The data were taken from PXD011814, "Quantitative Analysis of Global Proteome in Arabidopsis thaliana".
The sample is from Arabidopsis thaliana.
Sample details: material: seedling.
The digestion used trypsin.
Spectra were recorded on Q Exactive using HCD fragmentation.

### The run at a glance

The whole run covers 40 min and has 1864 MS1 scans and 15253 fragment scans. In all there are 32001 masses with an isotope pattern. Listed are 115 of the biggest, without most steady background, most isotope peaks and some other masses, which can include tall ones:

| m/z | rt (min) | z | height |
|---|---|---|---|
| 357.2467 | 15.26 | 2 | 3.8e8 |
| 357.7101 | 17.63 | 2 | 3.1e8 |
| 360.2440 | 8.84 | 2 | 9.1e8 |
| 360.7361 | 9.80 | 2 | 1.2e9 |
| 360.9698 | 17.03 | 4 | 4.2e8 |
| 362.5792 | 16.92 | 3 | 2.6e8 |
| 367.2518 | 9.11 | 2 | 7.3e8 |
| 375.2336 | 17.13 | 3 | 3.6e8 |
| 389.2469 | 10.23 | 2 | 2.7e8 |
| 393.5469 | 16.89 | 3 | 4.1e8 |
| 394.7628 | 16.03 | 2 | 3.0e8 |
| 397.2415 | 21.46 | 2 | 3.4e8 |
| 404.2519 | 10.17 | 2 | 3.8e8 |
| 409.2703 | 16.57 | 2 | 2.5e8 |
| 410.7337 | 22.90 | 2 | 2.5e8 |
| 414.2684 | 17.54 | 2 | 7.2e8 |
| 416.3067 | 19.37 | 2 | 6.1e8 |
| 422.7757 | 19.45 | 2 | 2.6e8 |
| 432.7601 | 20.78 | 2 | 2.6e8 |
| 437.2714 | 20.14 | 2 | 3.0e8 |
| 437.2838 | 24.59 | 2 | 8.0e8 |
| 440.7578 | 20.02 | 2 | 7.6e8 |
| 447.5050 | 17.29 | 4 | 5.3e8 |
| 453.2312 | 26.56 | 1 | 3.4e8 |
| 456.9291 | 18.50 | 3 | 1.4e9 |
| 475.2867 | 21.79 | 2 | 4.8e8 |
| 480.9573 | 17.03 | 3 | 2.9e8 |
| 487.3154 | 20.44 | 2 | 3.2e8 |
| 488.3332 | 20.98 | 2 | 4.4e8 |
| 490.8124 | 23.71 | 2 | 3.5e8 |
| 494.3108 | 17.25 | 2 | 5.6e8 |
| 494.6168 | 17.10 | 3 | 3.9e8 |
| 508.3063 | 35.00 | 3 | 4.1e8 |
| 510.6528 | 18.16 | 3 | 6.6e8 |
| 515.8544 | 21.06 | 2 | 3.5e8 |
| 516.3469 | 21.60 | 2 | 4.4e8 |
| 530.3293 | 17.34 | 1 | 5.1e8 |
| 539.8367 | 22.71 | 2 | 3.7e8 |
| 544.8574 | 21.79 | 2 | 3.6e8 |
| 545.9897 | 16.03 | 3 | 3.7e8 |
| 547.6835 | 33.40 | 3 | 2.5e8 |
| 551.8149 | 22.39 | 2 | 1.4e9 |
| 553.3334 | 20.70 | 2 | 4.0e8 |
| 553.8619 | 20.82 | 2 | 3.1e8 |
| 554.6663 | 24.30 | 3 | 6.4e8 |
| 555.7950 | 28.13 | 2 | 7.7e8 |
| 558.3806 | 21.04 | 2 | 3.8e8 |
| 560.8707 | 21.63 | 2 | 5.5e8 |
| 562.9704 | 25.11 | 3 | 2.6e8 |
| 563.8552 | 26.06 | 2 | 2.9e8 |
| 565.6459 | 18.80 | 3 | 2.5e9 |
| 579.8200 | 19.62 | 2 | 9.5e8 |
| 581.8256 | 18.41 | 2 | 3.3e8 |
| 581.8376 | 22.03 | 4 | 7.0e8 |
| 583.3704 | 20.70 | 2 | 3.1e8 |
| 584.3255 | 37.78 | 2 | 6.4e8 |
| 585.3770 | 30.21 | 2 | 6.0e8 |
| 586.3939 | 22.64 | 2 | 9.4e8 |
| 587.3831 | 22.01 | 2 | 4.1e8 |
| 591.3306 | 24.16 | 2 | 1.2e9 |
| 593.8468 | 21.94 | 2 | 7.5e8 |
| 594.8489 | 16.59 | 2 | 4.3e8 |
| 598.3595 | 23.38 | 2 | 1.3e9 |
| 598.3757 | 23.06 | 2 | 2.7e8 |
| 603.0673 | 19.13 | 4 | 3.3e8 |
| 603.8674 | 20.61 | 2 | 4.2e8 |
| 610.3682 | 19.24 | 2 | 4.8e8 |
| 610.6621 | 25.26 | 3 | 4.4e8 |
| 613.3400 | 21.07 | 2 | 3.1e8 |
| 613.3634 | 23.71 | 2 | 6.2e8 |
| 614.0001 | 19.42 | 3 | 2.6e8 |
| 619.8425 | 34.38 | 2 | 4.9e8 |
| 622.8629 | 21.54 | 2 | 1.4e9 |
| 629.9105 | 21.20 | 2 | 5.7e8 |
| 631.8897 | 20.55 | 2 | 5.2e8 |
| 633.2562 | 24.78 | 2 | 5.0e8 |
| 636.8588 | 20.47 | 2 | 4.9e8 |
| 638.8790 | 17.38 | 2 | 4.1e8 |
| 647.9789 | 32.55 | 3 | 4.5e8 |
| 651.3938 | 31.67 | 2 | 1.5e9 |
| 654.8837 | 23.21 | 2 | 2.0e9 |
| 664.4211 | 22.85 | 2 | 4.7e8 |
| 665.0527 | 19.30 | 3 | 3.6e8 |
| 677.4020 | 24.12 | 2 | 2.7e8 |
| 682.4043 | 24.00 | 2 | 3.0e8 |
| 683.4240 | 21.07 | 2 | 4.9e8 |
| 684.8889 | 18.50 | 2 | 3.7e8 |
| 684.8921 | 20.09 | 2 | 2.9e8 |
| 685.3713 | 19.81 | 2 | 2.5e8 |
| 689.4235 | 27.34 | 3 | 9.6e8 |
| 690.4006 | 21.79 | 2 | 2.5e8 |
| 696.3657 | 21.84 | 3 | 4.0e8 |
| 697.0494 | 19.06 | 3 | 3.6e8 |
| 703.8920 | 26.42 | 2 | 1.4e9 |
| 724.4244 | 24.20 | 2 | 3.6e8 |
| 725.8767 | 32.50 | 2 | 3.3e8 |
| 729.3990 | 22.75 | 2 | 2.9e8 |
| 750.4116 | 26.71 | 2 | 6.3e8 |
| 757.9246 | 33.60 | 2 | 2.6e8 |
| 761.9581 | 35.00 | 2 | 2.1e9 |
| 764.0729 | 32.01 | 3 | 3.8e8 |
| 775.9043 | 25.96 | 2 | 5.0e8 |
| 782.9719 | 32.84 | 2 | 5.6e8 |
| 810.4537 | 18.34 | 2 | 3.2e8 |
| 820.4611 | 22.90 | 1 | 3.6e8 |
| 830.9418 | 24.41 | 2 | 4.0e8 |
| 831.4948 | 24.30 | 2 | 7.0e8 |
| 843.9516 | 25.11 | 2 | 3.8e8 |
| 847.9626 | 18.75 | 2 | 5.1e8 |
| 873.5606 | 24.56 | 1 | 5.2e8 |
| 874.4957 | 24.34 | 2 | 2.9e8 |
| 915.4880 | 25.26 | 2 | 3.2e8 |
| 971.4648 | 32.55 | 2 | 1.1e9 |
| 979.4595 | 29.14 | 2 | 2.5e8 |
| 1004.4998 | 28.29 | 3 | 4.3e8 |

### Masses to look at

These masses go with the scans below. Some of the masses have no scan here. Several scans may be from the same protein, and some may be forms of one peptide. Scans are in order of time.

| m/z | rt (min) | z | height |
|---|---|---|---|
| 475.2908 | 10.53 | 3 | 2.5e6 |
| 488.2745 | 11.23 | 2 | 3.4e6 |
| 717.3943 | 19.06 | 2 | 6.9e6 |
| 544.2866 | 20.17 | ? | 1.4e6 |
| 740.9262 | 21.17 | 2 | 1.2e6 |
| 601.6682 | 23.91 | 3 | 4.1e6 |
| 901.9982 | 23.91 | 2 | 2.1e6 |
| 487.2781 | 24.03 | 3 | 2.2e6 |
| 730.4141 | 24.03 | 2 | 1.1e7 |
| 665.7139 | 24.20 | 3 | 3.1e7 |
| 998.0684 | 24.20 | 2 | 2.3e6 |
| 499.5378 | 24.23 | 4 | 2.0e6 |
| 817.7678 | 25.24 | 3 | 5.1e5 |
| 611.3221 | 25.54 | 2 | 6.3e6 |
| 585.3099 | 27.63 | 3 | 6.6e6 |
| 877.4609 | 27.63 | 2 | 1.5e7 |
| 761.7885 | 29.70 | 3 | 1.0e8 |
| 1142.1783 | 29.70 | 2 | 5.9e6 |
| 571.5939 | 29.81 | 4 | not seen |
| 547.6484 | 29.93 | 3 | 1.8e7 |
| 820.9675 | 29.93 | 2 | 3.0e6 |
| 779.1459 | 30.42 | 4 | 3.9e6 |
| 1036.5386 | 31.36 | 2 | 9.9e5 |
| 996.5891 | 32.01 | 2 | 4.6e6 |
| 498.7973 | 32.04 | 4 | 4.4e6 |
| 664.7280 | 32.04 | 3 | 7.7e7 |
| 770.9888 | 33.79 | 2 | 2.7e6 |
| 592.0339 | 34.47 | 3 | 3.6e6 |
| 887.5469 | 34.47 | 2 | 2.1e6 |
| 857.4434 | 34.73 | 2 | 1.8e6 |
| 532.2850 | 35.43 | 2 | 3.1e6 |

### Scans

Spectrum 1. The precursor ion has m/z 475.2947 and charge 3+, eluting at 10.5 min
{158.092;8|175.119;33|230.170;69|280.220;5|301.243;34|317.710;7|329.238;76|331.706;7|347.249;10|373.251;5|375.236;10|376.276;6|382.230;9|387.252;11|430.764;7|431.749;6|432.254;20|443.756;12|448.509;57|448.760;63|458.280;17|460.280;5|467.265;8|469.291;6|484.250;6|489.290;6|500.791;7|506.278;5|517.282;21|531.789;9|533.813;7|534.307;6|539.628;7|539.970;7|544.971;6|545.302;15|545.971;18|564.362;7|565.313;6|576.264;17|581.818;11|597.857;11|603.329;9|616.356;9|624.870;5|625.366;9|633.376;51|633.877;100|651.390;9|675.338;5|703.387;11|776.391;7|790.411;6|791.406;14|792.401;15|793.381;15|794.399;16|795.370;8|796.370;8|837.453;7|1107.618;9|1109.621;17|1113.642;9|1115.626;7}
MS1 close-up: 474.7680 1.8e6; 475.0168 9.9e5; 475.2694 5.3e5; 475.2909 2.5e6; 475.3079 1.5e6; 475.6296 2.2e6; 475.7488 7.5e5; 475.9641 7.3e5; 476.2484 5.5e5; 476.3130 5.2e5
Proposed sequence: [+229.1629]-K[+229.1629]GESSTK[+229.1629], possible, 45%
Interpreted peaks: 230.170: whole tag | 376.276: y1 | 387.252: b3 2+ | 430.764: b4 2+ | 469.291: parent-H2O 3+ | 564.362: y3 | 633.376: y4-H2O | 651.390: y4 | 837.453: y6

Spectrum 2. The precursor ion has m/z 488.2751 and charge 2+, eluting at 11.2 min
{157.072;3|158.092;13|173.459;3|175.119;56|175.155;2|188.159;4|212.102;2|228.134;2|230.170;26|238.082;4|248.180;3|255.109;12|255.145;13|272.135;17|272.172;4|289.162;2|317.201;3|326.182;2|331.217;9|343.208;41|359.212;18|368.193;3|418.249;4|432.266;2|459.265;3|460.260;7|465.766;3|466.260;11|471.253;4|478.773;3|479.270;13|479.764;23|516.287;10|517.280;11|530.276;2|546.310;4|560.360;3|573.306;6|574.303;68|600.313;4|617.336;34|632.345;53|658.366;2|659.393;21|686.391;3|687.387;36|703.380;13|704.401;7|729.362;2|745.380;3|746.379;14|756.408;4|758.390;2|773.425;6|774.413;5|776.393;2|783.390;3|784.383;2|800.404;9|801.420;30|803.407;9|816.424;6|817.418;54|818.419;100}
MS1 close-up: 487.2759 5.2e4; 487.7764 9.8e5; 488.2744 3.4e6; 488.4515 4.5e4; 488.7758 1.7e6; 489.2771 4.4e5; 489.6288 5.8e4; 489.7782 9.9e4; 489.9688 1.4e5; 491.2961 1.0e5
Proposed sequence: [+229.1629]-ETGGLNR, confident, 99%
Interpreted peaks: 158.092: y1-NH3 | 175.119: y1 | 228.134: int(LN) | 230.170: whole tag | 272.135: y2-NH3 | 289.162: y2 | 331.217: a1 | 359.212: b1 | 432.266: a2 | 459.265: y4 | 460.260: b2 | 479.270: parent-H2O 2+ | 479.764: parent-NH3 2+ | 516.287: y5 | 517.280: b3 | 546.310: a4 | 574.303: b4 | 600.313: y6-NH3 | 617.336: y6 | 659.393: a5 | 687.387: b5

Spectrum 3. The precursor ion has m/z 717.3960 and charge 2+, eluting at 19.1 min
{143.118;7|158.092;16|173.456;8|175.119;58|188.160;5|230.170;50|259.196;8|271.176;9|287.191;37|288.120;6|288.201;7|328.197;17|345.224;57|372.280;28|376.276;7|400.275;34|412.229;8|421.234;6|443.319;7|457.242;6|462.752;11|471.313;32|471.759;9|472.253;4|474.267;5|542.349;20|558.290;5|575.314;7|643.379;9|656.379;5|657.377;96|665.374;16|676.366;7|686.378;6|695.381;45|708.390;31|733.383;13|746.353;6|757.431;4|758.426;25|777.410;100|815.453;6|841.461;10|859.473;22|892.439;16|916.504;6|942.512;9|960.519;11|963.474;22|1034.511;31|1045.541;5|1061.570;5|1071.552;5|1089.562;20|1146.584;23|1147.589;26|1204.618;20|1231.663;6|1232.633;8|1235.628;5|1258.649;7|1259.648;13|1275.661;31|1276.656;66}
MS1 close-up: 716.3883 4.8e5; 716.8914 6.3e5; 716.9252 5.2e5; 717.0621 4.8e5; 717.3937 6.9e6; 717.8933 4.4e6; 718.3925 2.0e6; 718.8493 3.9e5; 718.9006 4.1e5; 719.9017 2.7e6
Proposed sequence: [+229.1629]-GLAADTTTEGLR, confident, 99%
Interpreted peaks: 158.092: y1-NH3 | 175.119: y1 | 230.170: whole tag | 259.196: a1 | 271.176: y2-NH3 | 287.191: b1 | 288.120: int(ADT) | 288.201: y2 | 328.197: y3-NH3 | 345.224: y3 | 372.280: a2 | 400.275: b2 | 443.319: a3 | 457.242: y4-NH3 | 471.313: b3 | 474.267: y4 | 542.349: b4 | 558.290: y5-NH3 | 575.314: y5 | 657.377: b5 | 676.366: y6 | 708.390: parent-H2O 2+ | 758.426: b6 | 777.410: y7 | 841.461: b7-H2O | 859.473: b7 | 892.439: y8 | 942.512: b8-H2O | 960.519: b8 | 963.474: y9 | 1034.511: y10 | 1061.570: a9 | 1071.552: b9-H2O | 1089.562: b9 | 1146.584: b10 | 1147.589: y11

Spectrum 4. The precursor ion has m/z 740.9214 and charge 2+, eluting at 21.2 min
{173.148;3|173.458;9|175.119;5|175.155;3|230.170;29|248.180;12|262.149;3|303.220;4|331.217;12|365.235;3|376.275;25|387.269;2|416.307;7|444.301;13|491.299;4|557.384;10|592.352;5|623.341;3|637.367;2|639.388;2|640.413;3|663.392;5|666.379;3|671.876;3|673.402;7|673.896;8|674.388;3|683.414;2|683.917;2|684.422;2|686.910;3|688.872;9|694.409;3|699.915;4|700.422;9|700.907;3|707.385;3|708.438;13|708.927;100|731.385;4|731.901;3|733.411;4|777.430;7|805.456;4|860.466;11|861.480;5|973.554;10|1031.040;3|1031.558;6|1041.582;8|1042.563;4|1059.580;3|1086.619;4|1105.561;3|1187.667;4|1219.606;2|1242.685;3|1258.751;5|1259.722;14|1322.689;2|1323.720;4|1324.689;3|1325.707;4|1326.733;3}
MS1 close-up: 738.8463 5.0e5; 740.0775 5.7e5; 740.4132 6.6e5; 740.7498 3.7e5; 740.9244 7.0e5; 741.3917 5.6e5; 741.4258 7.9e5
Proposed sequence: [+229.1629]-TILM[+15.9949]NATDK[+229.1629], probable, 90%
Interpreted peaks: 230.170: whole tag | 303.220: a1 | 331.217: b1 | 376.275: y1 | 416.307: a2 | 444.301: b2 | 491.299: y2 | 557.384: b3 | 592.352: y3 | 663.392: y4 | 708.927: parent-CH4SO 2+ | 777.430: y5 | 860.466: y6-CH4SO | 973.554: y7-CH4SO | 1105.561: b8

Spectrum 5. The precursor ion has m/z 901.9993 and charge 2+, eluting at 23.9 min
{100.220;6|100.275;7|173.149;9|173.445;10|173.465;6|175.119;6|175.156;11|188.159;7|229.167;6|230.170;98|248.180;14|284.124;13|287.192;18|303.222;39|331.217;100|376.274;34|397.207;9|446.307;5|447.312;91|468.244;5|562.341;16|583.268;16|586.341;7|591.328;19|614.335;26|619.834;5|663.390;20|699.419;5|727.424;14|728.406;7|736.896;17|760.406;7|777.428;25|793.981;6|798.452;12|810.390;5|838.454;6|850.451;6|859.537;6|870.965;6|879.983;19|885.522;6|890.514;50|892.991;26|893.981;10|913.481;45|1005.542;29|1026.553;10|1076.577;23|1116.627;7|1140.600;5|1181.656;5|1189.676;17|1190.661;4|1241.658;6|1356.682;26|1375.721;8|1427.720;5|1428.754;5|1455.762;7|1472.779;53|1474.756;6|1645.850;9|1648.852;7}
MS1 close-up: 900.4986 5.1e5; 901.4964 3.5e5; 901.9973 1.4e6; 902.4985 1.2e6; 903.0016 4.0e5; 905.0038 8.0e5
Proposed sequence: [+229.1629]-TPGELADLNTDAK[+229.1629], confident, 99%
Interpreted peaks: 230.170: whole tag | 284.124: int(PGE) | 303.222: a1 | 331.217: b1 | 376.274: y1 | 397.207: int(PGEL) | 447.312: y2 | 468.244: int(PGELA) | 562.341: y3 | 583.268: int(PGELAD) | 586.341: a4 | 614.335: b4 | 663.390: y4 | 699.419: a5 | 727.424: b5 | 736.896: y12 2+ | 760.406: y5-NH3 | 777.428: y5 | 798.452: b6 | 890.514: y6 | 892.991: parent-H2O 2+ | 913.481: b7 | 1005.542: y7 | 1026.553: b8 | 1076.577: y8 | 1140.600: b9 | 1189.676: y9 | 1241.658: b10 | 1356.682: b11 | 1375.721: y11 | 1427.720: b12 | 1455.762: y12-NH3 | 1472.779: y12

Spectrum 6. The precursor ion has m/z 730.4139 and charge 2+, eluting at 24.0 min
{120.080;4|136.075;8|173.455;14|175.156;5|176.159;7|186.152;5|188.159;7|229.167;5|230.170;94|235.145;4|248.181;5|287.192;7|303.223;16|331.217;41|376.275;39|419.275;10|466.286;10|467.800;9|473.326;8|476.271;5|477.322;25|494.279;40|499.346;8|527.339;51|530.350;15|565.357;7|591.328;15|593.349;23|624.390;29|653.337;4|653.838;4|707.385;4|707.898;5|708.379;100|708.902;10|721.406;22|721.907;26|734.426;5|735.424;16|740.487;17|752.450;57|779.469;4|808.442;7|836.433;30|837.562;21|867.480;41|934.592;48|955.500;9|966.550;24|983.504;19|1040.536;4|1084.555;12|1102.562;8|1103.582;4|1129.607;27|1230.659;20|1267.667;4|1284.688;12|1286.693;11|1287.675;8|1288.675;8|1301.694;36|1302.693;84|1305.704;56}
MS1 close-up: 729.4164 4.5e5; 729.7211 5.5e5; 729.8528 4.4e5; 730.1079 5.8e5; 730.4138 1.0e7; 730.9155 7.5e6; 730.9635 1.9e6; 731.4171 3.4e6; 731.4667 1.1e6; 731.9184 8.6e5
Proposed sequence: [+229.1629]-TYVDQFTK[+229.1629], confident, 99%
Interpreted peaks: 120.080: immonium F | 136.075: immonium Y | 230.170: whole tag | 303.223: a1 | 331.217: b1 | 376.275: y1 | 466.286: a2 | 476.271: b2-H2O | 477.322: y2 | 494.279: b2 | 565.357: a3 | 593.349: b3 | 624.390: y3 | 708.379: b4 | 721.406: parent-H2O 2+ | 721.907: parent-NH3 2+ | 735.424: y4-NH3 | 752.450: y4 | 808.442: a5 | 836.433: b5 | 867.480: y5 | 966.550: y6 | 983.504: b6 | 1084.555: b7 | 1129.607: y7

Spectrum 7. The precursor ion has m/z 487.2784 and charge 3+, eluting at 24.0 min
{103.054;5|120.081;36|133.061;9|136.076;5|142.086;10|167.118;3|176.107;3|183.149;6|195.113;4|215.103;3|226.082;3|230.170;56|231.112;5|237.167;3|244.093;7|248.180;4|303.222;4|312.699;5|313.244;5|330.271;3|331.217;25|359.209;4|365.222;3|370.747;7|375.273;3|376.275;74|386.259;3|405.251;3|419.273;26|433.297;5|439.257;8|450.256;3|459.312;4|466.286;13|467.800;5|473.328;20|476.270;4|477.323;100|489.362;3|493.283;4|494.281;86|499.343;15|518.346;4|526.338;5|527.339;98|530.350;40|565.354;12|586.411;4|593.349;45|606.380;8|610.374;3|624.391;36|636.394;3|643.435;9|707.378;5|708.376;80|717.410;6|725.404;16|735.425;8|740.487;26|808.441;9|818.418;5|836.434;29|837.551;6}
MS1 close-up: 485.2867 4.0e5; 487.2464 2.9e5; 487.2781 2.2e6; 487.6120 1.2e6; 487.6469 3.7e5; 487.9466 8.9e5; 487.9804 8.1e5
Same neutral mass as scan 6, at another charge and at about the same time. Shared peaks include that scan's b1, b2, b3, b4, b5, y1, y2 and y3.
Proposed sequence: [+229.1629]-TYVDQFTK[+229.1629], confident, 99%
Interpreted peaks: 120.081: immonium F | 136.076: immonium Y | 215.103: int(VD) | 230.170: whole tag | 244.093: int(DQ) | 303.222: a1 | 312.699: y3 2+ | 331.217: b1 | 376.275: y1 | 459.312: y2-H2O | 466.286: a2 | 476.270: b2-H2O | 477.323: y2 | 494.281: b2 | 565.354: a3 | 593.349: b3 | 606.380: y3-H2O | 624.391: y3 | 708.376: b4 | 735.425: y4-NH3 | 808.441: a5 | 818.418: b5-H2O | 836.434: b5

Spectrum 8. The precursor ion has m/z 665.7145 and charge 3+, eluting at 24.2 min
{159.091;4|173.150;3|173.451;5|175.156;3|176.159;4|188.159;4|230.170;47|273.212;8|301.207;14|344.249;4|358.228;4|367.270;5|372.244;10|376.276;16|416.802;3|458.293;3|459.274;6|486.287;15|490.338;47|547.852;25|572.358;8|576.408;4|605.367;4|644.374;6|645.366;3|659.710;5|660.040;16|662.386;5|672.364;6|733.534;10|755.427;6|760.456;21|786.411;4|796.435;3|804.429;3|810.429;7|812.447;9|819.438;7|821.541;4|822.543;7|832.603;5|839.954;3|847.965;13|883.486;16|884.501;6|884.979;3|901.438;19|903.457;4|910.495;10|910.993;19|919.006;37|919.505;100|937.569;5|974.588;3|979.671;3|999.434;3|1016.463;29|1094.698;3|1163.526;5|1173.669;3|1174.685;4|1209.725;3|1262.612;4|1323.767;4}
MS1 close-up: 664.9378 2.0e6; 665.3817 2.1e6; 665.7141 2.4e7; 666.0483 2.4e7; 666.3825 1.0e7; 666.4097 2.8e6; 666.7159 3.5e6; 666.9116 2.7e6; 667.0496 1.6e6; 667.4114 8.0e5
Proposed sequence: [+229.1629]-AANWNDDFVK[+229.1629]K[+229.1629], confident, 99%
Interpreted peaks: 159.091: immonium W | 230.170: whole tag | 273.212: a1 | 301.207: b1 | 344.249: a2 | 367.270: y2 2+ | 372.244: b2 | 376.276: y1 | 416.802: y3 2+ | 458.293: a3 | 486.287: b3 | 490.338: y4 2+ | 547.852: y5 2+ | 605.367: y6 2+ | 644.374: a4 | 659.710: parent-H2O 3+ | 660.040: parent-NH3 3+ | 662.386: y7 2+ | 672.364: b4 | 733.534: y2 | 755.427: y8 2+ | 786.411: b5 | 810.429: b10 2+ | 812.447: y9 2+ | 832.603: y3 | 847.965: y10 2+ | 901.438: b6 | 979.671: y4 | 999.434: b7-NH3 | 1016.463: b7 | 1094.698: y5 | 1163.526: b8 | 1209.725: y6 | 1262.612: b9 | 1323.767: y7

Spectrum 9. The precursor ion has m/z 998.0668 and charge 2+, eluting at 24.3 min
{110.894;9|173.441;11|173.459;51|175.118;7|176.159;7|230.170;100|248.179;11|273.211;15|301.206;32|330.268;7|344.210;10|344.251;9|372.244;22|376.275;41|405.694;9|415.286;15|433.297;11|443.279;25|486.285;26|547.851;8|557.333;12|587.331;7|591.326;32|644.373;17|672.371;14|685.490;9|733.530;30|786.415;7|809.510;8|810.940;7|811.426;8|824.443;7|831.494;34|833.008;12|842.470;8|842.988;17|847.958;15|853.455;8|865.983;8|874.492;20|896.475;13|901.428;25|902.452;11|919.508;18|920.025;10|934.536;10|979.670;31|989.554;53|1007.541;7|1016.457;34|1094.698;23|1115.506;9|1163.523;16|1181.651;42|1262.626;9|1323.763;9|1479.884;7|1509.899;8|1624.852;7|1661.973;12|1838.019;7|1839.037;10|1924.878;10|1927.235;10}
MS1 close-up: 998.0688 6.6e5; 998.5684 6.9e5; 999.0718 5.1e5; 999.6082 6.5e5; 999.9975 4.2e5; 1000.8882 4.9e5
Same neutral mass as scan 8, at another charge and at about the same time. The peaks in common include that scan's b8, y1, y2, y4, y5, y5 2+, y7 and y10 2+.
Proposed sequence: [+229.1629]-AANWNDDFVK[+229.1629]K[+229.1629], confident, 99%
Interpreted peaks: 230.170: whole tag | 273.211: a1 | 301.206: b1 | 344.251: a2 | 372.244: b2 | 376.275: y1 | 486.285: b3 | 547.851: y5 2+ | 644.373: a4 | 672.371: b4 | 733.530: y2 | 786.415: b5 | 847.958: y10 2+ | 901.428: b6 | 979.670: y4 | 989.554: parent-NH3 2+ | 1016.457: b7 | 1094.698: y5 | 1163.523: b8 | 1323.763: y7

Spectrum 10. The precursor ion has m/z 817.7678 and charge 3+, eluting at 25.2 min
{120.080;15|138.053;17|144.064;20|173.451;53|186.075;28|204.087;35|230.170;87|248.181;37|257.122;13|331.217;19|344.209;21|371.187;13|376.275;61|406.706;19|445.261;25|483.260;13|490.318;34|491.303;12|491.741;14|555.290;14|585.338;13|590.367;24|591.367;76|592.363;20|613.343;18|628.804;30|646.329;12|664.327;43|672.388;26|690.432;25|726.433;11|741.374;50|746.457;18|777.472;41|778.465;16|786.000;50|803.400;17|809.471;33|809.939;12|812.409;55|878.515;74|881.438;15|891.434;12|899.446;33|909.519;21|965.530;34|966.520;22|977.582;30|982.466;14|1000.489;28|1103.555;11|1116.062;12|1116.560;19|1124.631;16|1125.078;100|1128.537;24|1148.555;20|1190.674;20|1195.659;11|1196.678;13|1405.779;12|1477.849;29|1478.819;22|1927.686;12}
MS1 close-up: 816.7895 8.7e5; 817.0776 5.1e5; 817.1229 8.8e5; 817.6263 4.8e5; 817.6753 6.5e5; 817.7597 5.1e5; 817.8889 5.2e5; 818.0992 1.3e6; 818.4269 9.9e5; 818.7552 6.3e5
Proposed sequence: [+229.1629]-NPNADASTQQAFVTSVTNK[+229.1629], confident, 99%
Interpreted peaks: 120.080: immonium F | 230.170: whole tag | 344.209: b1 | 376.275: y1 | 490.318: y2 | 591.367: y3 | 690.432: y4 | 741.374: b5 | 777.472: y5 | 812.409: b6 | 878.515: y6 | 881.438: b7-H2O | 899.446: b7 | 977.582: y7 | 982.466: b8-H2O | 1000.489: b8 | 1128.537: b9

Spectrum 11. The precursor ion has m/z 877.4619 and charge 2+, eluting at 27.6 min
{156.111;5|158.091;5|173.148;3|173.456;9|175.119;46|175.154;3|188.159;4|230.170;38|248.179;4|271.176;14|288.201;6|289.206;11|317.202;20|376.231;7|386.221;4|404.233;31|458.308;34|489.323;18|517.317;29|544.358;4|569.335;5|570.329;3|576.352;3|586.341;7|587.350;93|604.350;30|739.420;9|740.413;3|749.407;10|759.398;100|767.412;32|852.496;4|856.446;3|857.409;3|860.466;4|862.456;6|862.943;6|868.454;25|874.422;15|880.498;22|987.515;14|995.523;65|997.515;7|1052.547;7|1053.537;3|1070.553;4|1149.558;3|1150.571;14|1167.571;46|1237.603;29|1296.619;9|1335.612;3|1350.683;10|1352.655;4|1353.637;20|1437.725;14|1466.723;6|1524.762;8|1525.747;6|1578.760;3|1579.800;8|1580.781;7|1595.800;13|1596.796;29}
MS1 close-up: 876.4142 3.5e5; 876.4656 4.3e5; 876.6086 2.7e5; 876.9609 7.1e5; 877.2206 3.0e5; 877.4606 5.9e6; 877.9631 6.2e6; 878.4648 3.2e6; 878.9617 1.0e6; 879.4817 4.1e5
Proposed sequence: [+229.1629]-SSISYIDGDEGILR, confident, 99%
Interpreted peaks: 158.091: y1-NH3 | 175.119: y1 | 230.170: whole tag | 271.176: y2-NH3 | 288.201: y2 | 289.206: a1 | 317.202: b1 | 386.221: b2-H2O | 404.233: b2 | 458.308: y4 | 489.323: a3 | 517.317: b3 | 569.335: y5-H2O | 570.329: y5-NH3 | 576.352: a4 | 586.341: b4-H2O | 587.350: y5 | 604.350: b4 | 739.420: a5 | 749.407: b5-H2O | 759.398: y7 | 767.412: b5 | 852.496: a6 | 868.454: parent-H2O 2+ | 874.422: y8 | 880.498: b6 | 987.515: y9 | 995.523: b7 | 1052.547: b8 | 1149.558: b9-H2O | 1150.571: y10 | 1167.571: b9 | 1237.603: y11 | 1296.619: b10 | 1350.683: y12 | 1353.637: b11 | 1437.725: y13 | 1466.723: b12 | 1579.800: b13

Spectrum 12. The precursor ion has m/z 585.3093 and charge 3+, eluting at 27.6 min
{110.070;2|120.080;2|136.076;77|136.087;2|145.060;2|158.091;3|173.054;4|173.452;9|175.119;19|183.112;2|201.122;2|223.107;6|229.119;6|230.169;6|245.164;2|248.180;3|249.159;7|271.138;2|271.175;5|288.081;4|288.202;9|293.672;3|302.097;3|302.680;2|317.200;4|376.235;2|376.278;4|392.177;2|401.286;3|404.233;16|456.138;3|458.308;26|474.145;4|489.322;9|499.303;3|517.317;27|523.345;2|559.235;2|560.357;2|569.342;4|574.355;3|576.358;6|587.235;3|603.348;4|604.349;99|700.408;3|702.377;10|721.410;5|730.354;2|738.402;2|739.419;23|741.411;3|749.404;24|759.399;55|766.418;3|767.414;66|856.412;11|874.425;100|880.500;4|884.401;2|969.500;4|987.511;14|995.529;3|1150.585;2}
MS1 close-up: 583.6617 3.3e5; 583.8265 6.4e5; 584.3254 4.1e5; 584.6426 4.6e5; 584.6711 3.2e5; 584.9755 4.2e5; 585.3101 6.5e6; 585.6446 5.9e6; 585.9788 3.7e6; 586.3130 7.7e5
The same neutral mass as scan 11, at another charge and at about the same time. The peaks in common include scan 11's b6, b7, y1, y2, y4, y7, y8 and y9.
Proposed sequence: [+229.1629]-SSISYIDGDEGILR, confident, 99%
Interpreted peaks: 136.076: immonium Y | 145.060: int(DG-CO) | 158.091: y1-NH3 | 173.054: int(DG) | 175.119: y1 | 183.112: int(SI-H2O) | 201.122: int(SI) | 229.119: int(ID) | 230.169: whole tag | 271.175: y2-NH3 | 288.081: int(DGD) | 288.202: y2 | 302.097: int(GDE) | 317.200: b1 | 376.235: a2 | 401.286: y3 | 404.233: b2 | 458.308: y4 | 489.322: a3 | 499.303: b3-H2O | 517.317: b3 | 569.342: y5-H2O | 576.358: a4 | 604.349: b4 | 702.377: y6 | 739.419: a5 | 749.404: b5-H2O | 759.399: y7 | 767.414: b5 | 856.412: y8-H2O | 874.425: y8 | 880.500: b6 | 969.500: y9-H2O | 987.511: y9 | 995.529: b7

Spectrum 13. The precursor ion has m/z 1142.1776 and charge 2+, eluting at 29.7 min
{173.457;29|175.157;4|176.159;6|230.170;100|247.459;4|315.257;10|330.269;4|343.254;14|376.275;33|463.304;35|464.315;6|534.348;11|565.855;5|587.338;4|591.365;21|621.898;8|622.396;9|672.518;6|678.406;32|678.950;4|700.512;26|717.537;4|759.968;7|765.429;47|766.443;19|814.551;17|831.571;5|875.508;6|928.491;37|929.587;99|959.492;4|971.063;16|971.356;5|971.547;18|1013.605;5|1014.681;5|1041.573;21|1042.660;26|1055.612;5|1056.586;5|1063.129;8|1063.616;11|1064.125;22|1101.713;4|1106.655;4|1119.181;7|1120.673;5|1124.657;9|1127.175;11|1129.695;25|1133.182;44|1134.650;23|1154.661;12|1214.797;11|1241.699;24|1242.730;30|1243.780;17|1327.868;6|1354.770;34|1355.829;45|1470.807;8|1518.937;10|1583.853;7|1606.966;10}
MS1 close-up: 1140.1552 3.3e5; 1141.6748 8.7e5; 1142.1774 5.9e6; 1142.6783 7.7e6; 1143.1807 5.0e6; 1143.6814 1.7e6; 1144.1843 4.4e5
Proposed sequence: [+229.1629]-LK[+229.1629]NDISLLYSSGASK[+229.1629], confident, 99%
Interpreted peaks: 230.170: whole tag | 315.257: a1 | 343.254: b1 | 376.275: y1 | 463.304: y2 | 534.348: y3 | 587.338: int(K[+229.1629]ND) | 591.365: y4 | 621.898: b7 2+ | 622.396: b7 2+ isotope | 672.518: a2 | 678.406: y5 | 700.512: b2 | 759.968: b9 2+ | 765.429: y6 | 814.551: b3 | 875.508: b12 2+ | 928.491: y7 | 929.587: b4 | 971.063: y14 2+ | 1041.573: y8 | 1042.660: b5 | 1129.695: b6 | 1133.182: parent-H2O 2+ | 1154.661: y9 | 1241.699: y10 | 1354.770: y11 | 1518.937: b9 | 1583.853: y13

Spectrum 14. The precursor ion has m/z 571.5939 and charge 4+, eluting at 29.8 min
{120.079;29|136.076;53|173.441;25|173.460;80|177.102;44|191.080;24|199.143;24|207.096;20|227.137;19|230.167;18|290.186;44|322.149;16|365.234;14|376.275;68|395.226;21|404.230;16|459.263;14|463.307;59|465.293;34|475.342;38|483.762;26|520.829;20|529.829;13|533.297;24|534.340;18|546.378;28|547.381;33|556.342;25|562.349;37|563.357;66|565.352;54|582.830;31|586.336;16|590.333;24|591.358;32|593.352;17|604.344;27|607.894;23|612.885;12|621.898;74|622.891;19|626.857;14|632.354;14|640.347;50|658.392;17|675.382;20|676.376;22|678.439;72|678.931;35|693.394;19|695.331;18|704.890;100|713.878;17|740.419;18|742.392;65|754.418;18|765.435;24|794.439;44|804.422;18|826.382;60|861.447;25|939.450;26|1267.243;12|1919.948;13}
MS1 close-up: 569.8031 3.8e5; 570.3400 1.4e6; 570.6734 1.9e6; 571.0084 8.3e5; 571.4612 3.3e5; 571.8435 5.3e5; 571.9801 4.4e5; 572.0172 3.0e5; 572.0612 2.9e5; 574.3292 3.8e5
The same neutral mass as scan 13, in a different charge state and at about the same time. Recurring here: that scan's b7 2+, y1, y2, y3, y4 and y6.
Proposed sequence: [+229.1629]-LK[+229.1629]NDISLLYSSGASK[+229.1629], confident, 99%
Interpreted peaks: 136.076: immonium Y | 376.275: y1 | 463.307: y2 | 465.293: b4 2+ | 534.340: y3 | 556.342: b6-H2O 2+ | 565.352: b6 2+ | 591.358: y4 | 612.885: b7-H2O 2+ | 621.898: b7 2+ | 678.439: b8 2+ | 765.435: y6

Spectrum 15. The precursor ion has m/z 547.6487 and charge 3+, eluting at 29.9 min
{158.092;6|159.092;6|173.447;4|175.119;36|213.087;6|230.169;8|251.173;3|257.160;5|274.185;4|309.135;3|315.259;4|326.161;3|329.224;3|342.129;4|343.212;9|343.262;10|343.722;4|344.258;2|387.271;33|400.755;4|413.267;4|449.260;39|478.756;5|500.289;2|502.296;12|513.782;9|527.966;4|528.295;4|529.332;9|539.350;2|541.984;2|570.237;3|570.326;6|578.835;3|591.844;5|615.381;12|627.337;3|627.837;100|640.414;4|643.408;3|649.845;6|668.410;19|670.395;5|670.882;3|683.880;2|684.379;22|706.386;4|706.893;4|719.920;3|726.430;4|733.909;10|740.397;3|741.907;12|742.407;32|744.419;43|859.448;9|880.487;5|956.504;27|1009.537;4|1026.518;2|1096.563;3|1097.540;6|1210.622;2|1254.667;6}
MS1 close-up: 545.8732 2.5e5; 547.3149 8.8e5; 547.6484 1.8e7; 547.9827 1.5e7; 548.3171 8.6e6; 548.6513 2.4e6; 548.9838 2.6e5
Proposed sequence: [+229.1629]-LWRPDELDLVR, confident, 99%
Interpreted peaks: 158.092: y1-NH3 | 159.092: immonium W | 175.119: y1 | 213.087: int(PD) | 230.169: whole tag | 257.160: y2-NH3 | 274.185: y2 | 315.259: a1 | 342.129: int(PDE) | 387.271: y3 | 449.260: b5 2+ | 478.756: y8 2+ | 502.296: y4 | 513.782: b6 2+ | 529.332: b2 | 570.237: int(PDELD) | 570.326: b7 2+ | 615.381: y5 | 627.837: b8 2+ | 649.845: y10 2+ | 668.410: b3-NH3 | 684.379: b9 2+ | 733.909: b10 2+ | 744.419: y6 | 859.448: y7 | 880.487: b5-NH3 | 956.504: y8 | 1009.537: b6-NH3 | 1254.667: b8

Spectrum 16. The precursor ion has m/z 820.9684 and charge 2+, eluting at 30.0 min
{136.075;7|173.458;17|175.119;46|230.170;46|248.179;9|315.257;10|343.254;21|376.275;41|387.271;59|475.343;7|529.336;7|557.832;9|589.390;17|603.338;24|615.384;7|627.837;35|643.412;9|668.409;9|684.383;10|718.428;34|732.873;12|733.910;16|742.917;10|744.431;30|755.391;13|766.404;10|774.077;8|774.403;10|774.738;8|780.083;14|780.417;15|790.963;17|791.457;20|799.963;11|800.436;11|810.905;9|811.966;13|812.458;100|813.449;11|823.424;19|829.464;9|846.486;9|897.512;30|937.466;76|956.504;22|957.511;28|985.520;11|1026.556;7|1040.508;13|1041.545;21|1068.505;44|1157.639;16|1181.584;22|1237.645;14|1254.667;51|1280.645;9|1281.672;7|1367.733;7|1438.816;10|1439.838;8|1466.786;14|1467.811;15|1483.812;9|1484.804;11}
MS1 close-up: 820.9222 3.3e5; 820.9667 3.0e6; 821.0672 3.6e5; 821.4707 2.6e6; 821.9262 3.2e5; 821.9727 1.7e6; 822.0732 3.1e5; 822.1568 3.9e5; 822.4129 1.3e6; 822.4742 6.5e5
The same neutral mass as scan 15, in a different charge state and at about the same time. Shared peaks include that scan's b8 2+, b9 2+, b10 2+, y1, y3, y5, y6 and y8.
Proposed sequence: [+229.1629]-LWRPDELDLVR, confident, 99%
Interpreted peaks: 175.119: y1 | 230.170: whole tag | 315.257: a1 | 343.254: b1 | 387.271: y3 | 529.336: b2 | 615.384: y5 | 627.837: b8 2+ | 668.409: b3-NH3 | 684.383: b9 2+ | 733.910: b10 2+ | 744.431: y6 | 811.966: parent-H2O 2+ | 812.458: parent-NH3 2+ | 897.512: b5 | 956.504: y8 | 1026.556: b6 | 1237.645: b8-NH3 | 1254.667: b8

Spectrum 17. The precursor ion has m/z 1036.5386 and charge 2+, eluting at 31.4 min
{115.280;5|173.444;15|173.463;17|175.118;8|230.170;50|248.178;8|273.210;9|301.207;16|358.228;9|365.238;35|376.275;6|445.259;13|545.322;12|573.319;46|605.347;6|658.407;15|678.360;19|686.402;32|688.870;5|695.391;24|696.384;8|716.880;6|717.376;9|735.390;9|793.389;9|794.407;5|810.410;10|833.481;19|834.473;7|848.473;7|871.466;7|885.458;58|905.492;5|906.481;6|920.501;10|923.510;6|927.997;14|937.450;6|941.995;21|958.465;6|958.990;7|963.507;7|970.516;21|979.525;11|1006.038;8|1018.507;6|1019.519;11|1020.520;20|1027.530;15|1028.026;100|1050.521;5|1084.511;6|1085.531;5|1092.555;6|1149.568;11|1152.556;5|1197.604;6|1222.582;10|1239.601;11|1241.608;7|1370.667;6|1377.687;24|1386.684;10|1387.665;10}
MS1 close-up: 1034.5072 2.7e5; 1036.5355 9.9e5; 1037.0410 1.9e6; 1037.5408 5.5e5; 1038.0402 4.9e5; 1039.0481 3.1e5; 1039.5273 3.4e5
Proposed sequence: not identified

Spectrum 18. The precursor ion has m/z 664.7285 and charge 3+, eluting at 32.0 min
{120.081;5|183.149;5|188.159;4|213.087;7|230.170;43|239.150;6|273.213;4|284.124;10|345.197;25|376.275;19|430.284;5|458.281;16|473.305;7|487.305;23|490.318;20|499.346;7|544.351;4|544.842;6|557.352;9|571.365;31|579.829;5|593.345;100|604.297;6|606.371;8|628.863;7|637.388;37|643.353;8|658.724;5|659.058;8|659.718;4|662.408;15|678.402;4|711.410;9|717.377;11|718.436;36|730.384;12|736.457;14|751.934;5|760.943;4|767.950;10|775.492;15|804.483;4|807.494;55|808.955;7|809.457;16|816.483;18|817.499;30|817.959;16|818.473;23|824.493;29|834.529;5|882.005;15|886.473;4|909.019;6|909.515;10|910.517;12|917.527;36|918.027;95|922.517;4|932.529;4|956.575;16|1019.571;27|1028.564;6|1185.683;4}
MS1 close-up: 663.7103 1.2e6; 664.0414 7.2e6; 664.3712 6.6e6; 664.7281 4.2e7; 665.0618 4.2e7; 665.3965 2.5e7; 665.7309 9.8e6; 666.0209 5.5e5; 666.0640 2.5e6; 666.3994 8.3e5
Proposed sequence: [+229.1629]-DLLFVRPDAVFNK[+229.1629], confident, 99%
Interpreted peaks: 120.081: immonium F | 213.087: int(PD) | 230.170: whole tag | 284.124: int(PDA) | 345.197: b1 | 376.275: y1 | 430.284: a2 | 458.281: b2 | 487.305: b6 2+ | 490.318: y2 | 571.365: b3 | 579.829: y8-NH3 2+ | 593.345: b8 2+ | 628.863: b9 2+ | 637.388: y3 | 658.724: parent-H2O 3+ | 659.058: parent-NH3 3+ | 678.402: b10 2+ | 711.410: y10 2+ | 718.436: b4 | 736.457: y4 | 751.934: b11 2+ | 767.950: y11 2+ | 807.494: y5 | 808.955: b12 2+ | 817.499: b5 | 824.493: y12 2+ | 922.517: y6 | 956.575: b6-NH3 | 1019.571: y7 | 1185.683: b8

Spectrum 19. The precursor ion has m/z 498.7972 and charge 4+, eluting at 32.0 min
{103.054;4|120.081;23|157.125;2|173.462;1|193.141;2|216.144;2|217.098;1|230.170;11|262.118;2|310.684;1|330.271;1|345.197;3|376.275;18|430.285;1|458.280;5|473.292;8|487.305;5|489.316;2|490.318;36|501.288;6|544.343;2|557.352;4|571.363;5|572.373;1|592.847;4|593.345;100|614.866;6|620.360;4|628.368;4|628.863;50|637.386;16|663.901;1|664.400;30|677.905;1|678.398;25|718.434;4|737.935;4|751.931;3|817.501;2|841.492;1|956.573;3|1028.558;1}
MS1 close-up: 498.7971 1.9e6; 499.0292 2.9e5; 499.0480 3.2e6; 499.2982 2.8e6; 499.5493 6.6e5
Same neutral mass as scan 18, at another charge and at about the same time. The peaks in common include that scan's b6 2+, b8 2+, b9 2+, b10 2+, b11 2+, y1, y2 and y3.
Proposed sequence: [+229.1629]-DLLFVRPDAVFNK[+229.1629], confident, 99%
Interpreted peaks: 120.081: immonium F | 230.170: whole tag | 262.118: int(FN) | 310.684: y3-NH3 2+ | 345.197: b1 | 376.275: y1 | 430.285: a2 | 458.280: b2 | 473.292: y2-NH3 | 487.305: b6 2+ | 490.318: y2 | 501.288: y7-H2O 2+ | 571.363: b3 | 593.345: b8 2+ | 620.360: y3-NH3 | 628.863: b9 2+ | 637.386: y3 | 678.398: b10 2+ | 718.434: b4 | 751.931: b11 2+ | 817.501: b5 | 956.573: b6-NH3

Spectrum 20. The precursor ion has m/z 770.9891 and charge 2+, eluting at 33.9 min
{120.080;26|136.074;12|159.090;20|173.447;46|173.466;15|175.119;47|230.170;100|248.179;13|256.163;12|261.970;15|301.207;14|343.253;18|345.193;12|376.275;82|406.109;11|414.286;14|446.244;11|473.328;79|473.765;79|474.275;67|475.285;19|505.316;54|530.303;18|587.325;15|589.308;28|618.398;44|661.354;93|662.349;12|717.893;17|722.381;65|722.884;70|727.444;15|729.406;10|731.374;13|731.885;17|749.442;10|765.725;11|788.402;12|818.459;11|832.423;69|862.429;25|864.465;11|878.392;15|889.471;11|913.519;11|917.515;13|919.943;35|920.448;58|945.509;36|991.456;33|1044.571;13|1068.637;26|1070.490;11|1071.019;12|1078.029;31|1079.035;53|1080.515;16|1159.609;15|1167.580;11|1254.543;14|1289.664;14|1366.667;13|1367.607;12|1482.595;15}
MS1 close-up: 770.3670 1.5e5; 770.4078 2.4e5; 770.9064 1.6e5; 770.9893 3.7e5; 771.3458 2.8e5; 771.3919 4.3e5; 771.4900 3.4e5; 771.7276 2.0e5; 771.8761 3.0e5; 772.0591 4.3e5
Proposed sequence: [+229.1629]-LAELALIDPK[+229.1629], unlikely, 20%; alternatively [+229.1629]-LAELALLDPK[+229.1629], unlikely, 20%
The sequence fits with Ile and with Leu.
Interpreted peaks for the leading candidate: 230.170: whole tag | 343.253: b1 | 376.275: y1 | 414.286: b2 | 473.328: y2 | 727.444: b5 | 1068.637: b8

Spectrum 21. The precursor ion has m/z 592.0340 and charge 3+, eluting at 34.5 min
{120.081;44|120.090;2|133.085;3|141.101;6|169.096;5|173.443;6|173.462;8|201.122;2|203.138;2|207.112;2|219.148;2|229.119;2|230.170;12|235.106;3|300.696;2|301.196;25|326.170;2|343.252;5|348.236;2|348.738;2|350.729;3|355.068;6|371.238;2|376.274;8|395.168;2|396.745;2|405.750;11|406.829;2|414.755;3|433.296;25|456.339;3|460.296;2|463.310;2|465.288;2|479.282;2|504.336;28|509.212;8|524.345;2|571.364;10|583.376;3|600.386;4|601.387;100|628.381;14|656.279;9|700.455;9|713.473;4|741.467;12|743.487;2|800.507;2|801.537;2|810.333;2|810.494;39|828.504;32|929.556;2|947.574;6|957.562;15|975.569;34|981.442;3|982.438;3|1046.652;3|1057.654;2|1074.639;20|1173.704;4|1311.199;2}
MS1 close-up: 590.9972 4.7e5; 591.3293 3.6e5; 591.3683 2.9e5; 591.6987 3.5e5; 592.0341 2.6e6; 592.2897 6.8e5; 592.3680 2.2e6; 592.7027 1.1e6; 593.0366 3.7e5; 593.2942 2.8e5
Proposed sequence: [+229.1629]-ILDGISFVVPAGK[+229.1629], confident, 99%
Interpreted peaks: 120.081: immonium F | 141.101: int(PA-CO) | 169.096: int(PA) | 201.122: int(IS) | 207.112: int(SF-CO) | 229.119: int(LD) | 230.170: whole tag | 235.106: int(SF) | 301.196: y4 2+ | 343.252: b1 | 350.729: y5 2+ | 376.274: y1 | 433.296: y2 | 456.339: b2 | 465.288: y7-NH3 2+ | 504.336: y3 | 571.364: b3 | 583.376: y4-H2O | 601.387: y4 | 628.381: b4 | 700.455: y5 | 713.473: a5 | 741.467: b5 | 800.507: a6 | 810.494: b6-H2O | 828.504: b6 | 929.556: y7-NH3 | 947.574: a7 | 957.562: b7-H2O | 975.569: b7 | 1074.639: b8 | 1173.704: b9

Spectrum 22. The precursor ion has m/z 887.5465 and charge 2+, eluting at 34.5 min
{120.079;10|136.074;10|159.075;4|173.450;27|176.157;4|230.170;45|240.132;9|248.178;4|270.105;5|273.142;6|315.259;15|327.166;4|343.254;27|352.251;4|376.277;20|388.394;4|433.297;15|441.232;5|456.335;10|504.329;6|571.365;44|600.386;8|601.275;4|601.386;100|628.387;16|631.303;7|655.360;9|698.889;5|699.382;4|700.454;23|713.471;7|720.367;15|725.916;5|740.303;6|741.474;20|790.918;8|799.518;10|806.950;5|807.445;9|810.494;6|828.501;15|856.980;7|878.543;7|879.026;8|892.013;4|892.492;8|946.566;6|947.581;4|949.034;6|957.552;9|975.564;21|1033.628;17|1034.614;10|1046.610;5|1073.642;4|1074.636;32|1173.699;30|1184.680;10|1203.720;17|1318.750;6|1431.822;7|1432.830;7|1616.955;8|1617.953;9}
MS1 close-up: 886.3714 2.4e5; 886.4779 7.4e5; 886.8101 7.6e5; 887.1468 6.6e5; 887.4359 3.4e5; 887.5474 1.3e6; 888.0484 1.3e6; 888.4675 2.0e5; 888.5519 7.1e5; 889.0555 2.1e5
Same neutral mass as scan 21, in a different charge state and at about the same time. Shared peaks include that scan's b7, b8, b9, y1, y2, y3, y4 and y5.
Proposed sequence: [+229.1629]-ILDGISFVVPAGK[+229.1629], confident, 99%
Interpreted peaks: 120.079: immonium F | 230.170: whole tag | 315.259: a1 | 343.254: b1 | 376.277: y1 | 433.297: y2 | 456.335: b2 | 504.329: y3 | 571.365: b3 | 601.386: y4 | 628.387: b4 | 700.454: y5 | 713.471: a5 | 741.474: b5 | 799.518: y6 | 810.494: b6-H2O | 828.501: b6 | 878.543: parent-H2O 2+ | 879.026: parent-NH3 2+ | 947.581: a7 | 957.552: b7-H2O | 975.564: b7 | 1033.628: y8 | 1074.636: b8 | 1173.699: b9 | 1203.720: y10 | 1318.750: y11 | 1431.822: y12 | 1432.830: y12 isotope

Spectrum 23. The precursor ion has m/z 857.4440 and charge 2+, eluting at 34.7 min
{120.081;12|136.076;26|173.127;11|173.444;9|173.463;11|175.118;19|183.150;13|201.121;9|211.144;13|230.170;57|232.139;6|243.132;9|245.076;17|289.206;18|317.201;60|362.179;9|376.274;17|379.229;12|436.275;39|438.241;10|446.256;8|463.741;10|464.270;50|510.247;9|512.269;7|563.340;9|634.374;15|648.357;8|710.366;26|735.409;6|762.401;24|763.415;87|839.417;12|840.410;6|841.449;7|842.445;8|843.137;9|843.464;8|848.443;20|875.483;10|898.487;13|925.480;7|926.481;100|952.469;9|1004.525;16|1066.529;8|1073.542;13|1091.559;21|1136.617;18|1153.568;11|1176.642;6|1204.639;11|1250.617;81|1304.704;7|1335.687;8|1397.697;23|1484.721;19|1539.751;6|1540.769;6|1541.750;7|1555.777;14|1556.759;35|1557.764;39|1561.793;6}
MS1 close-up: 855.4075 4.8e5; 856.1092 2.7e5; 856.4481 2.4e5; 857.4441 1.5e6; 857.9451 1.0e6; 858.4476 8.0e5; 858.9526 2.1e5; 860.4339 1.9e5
Proposed sequence: [+229.1629]-SFPSNLESIMFGR, confident, 99%
Interpreted peaks: 120.081: immonium F | 173.127: int(SI-CO) | 175.118: y1 | 201.121: int(SI) | 230.170: whole tag | 232.139: y2 | 243.132: int(LE) | 289.206: a1 | 317.201: b1 | 362.179: y3-NH3 | 436.275: a2 | 446.256: b2-H2O | 464.270: b2 | 510.247: y4 | 648.357: b4 | 710.366: y6 | 762.401: b5 | 839.417: y7 | 848.443: parent-H2O 2+ | 875.483: b6 | 1004.525: b7 | 1066.529: y9 | 1073.542: b8-H2O | 1091.559: b8 | 1153.568: y10 | 1176.642: a9 | 1204.639: b9 | 1250.617: y11 | 1335.687: b10 | 1397.697: y12 | 1539.751: b12

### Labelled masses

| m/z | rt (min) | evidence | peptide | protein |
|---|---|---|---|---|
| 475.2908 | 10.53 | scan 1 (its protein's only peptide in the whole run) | [+229.1629]-K[+229.1629]GESSTK[+229.1629] (only a guess) | FAX3, if the peptide is right (rests on one peptide) |
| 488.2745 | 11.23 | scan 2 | [+229.1629]-ETGGLNR | ABCB25 |
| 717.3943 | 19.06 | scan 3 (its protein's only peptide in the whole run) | [+229.1629]-GLAADTTTEGLR | UBA2C (rests on one peptide) |
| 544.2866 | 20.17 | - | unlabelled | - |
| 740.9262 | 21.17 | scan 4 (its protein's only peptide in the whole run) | [+229.1629]-TILM[+15.9949]NATDK[+229.1629] | Emb2734 (A0A178UQ41) (rests on one peptide) |
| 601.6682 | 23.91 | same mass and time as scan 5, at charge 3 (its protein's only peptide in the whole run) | [+229.1629]-TPGELADLNTDAK[+229.1629] | hypothetical protein (A0A384KNF9) (rests on one peptide) |
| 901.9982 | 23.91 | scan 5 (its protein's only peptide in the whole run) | [+229.1629]-TPGELADLNTDAK[+229.1629] | hypothetical protein (A0A384KNF9) (rests on one peptide) |
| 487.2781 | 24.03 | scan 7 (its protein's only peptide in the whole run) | [+229.1629]-TYVDQFTK[+229.1629] | KCR1 (rests on one peptide) |
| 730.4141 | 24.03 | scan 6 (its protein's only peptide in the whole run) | [+229.1629]-TYVDQFTK[+229.1629] | KCR1 (rests on one peptide) |
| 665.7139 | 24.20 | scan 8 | [+229.1629]-AANWNDDFVK[+229.1629]K[+229.1629] | GLL23 |
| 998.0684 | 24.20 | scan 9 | [+229.1629]-AANWNDDFVK[+229.1629]K[+229.1629] | GLL23 |
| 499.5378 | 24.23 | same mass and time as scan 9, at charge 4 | [+229.1629]-AANWNDDFVK[+229.1629]K[+229.1629] | GLL23 |
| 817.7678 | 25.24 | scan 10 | [+229.1629]-NPNADASTQQAFVTSVTNK[+229.1629] | GLL23 |
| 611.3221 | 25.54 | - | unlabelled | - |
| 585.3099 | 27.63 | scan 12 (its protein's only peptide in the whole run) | [+229.1629]-SSISYIDGDEGILR | CSY3 (or a close relative) (rests on one peptide) |
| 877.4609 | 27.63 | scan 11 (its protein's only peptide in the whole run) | [+229.1629]-SSISYIDGDEGILR | CSY3 (or a close relative) (rests on one peptide) |
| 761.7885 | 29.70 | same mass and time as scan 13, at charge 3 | [+229.1629]-LK[+229.1629]NDISLLYSSGASK[+229.1629] | GLL23 |
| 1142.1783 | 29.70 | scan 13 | [+229.1629]-LK[+229.1629]NDISLLYSSGASK[+229.1629] | GLL23 |
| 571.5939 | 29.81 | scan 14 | [+229.1629]-LK[+229.1629]NDISLLYSSGASK[+229.1629] | GLL23 |
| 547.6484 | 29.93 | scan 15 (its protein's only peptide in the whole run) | [+229.1629]-LWRPDELDLVR | VIP3 (rests on one peptide) |
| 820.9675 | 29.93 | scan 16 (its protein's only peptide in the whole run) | [+229.1629]-LWRPDELDLVR | VIP3 (rests on one peptide) |
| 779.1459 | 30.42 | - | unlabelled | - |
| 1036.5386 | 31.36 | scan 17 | unlabelled | - |
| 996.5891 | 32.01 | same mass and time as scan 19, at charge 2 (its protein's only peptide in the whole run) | [+229.1629]-DLLFVRPDAVFNK[+229.1629] | glucose-6-phosphate 1-epimerase (Q9FJY6) (rests on one peptide) |
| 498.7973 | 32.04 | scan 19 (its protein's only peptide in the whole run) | [+229.1629]-DLLFVRPDAVFNK[+229.1629] | glucose-6-phosphate 1-epimerase (Q9FJY6) (rests on one peptide) |
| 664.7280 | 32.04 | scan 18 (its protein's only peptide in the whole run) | [+229.1629]-DLLFVRPDAVFNK[+229.1629] | glucose-6-phosphate 1-epimerase (Q9FJY6) (rests on one peptide) |
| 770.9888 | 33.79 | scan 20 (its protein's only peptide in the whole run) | [+229.1629]-LAELALIDPK[+229.1629] (only a guess) | POSF21 (or a close relative), if the peptide is right (rests on one peptide) |
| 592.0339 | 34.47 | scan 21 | [+229.1629]-ILDGISFVVPAGK[+229.1629] | ABCB25 |
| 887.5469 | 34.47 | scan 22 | [+229.1629]-ILDGISFVVPAGK[+229.1629] | ABCB25 |
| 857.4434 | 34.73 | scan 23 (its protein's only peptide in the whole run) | [+229.1629]-SFPSNLESIMFGR | STN8 (rests on one peptide) |
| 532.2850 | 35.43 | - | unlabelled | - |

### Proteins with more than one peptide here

- Scans 2, 21 and 22: 2 peptides of ABC transporter B family member 25, mitochondrial (ABCB25, Q9LVM1). These scans cover residues 254-260 and 494-506 of its 728 residues.
- Scans 8, 9, 10, 13 and 14: 3 peptides of Inactive GDSL esterase/lipase-like protein 23 (GLL23, Q8W4H8). These scans cover residues 141-151 and 170-203 of its 386 residues.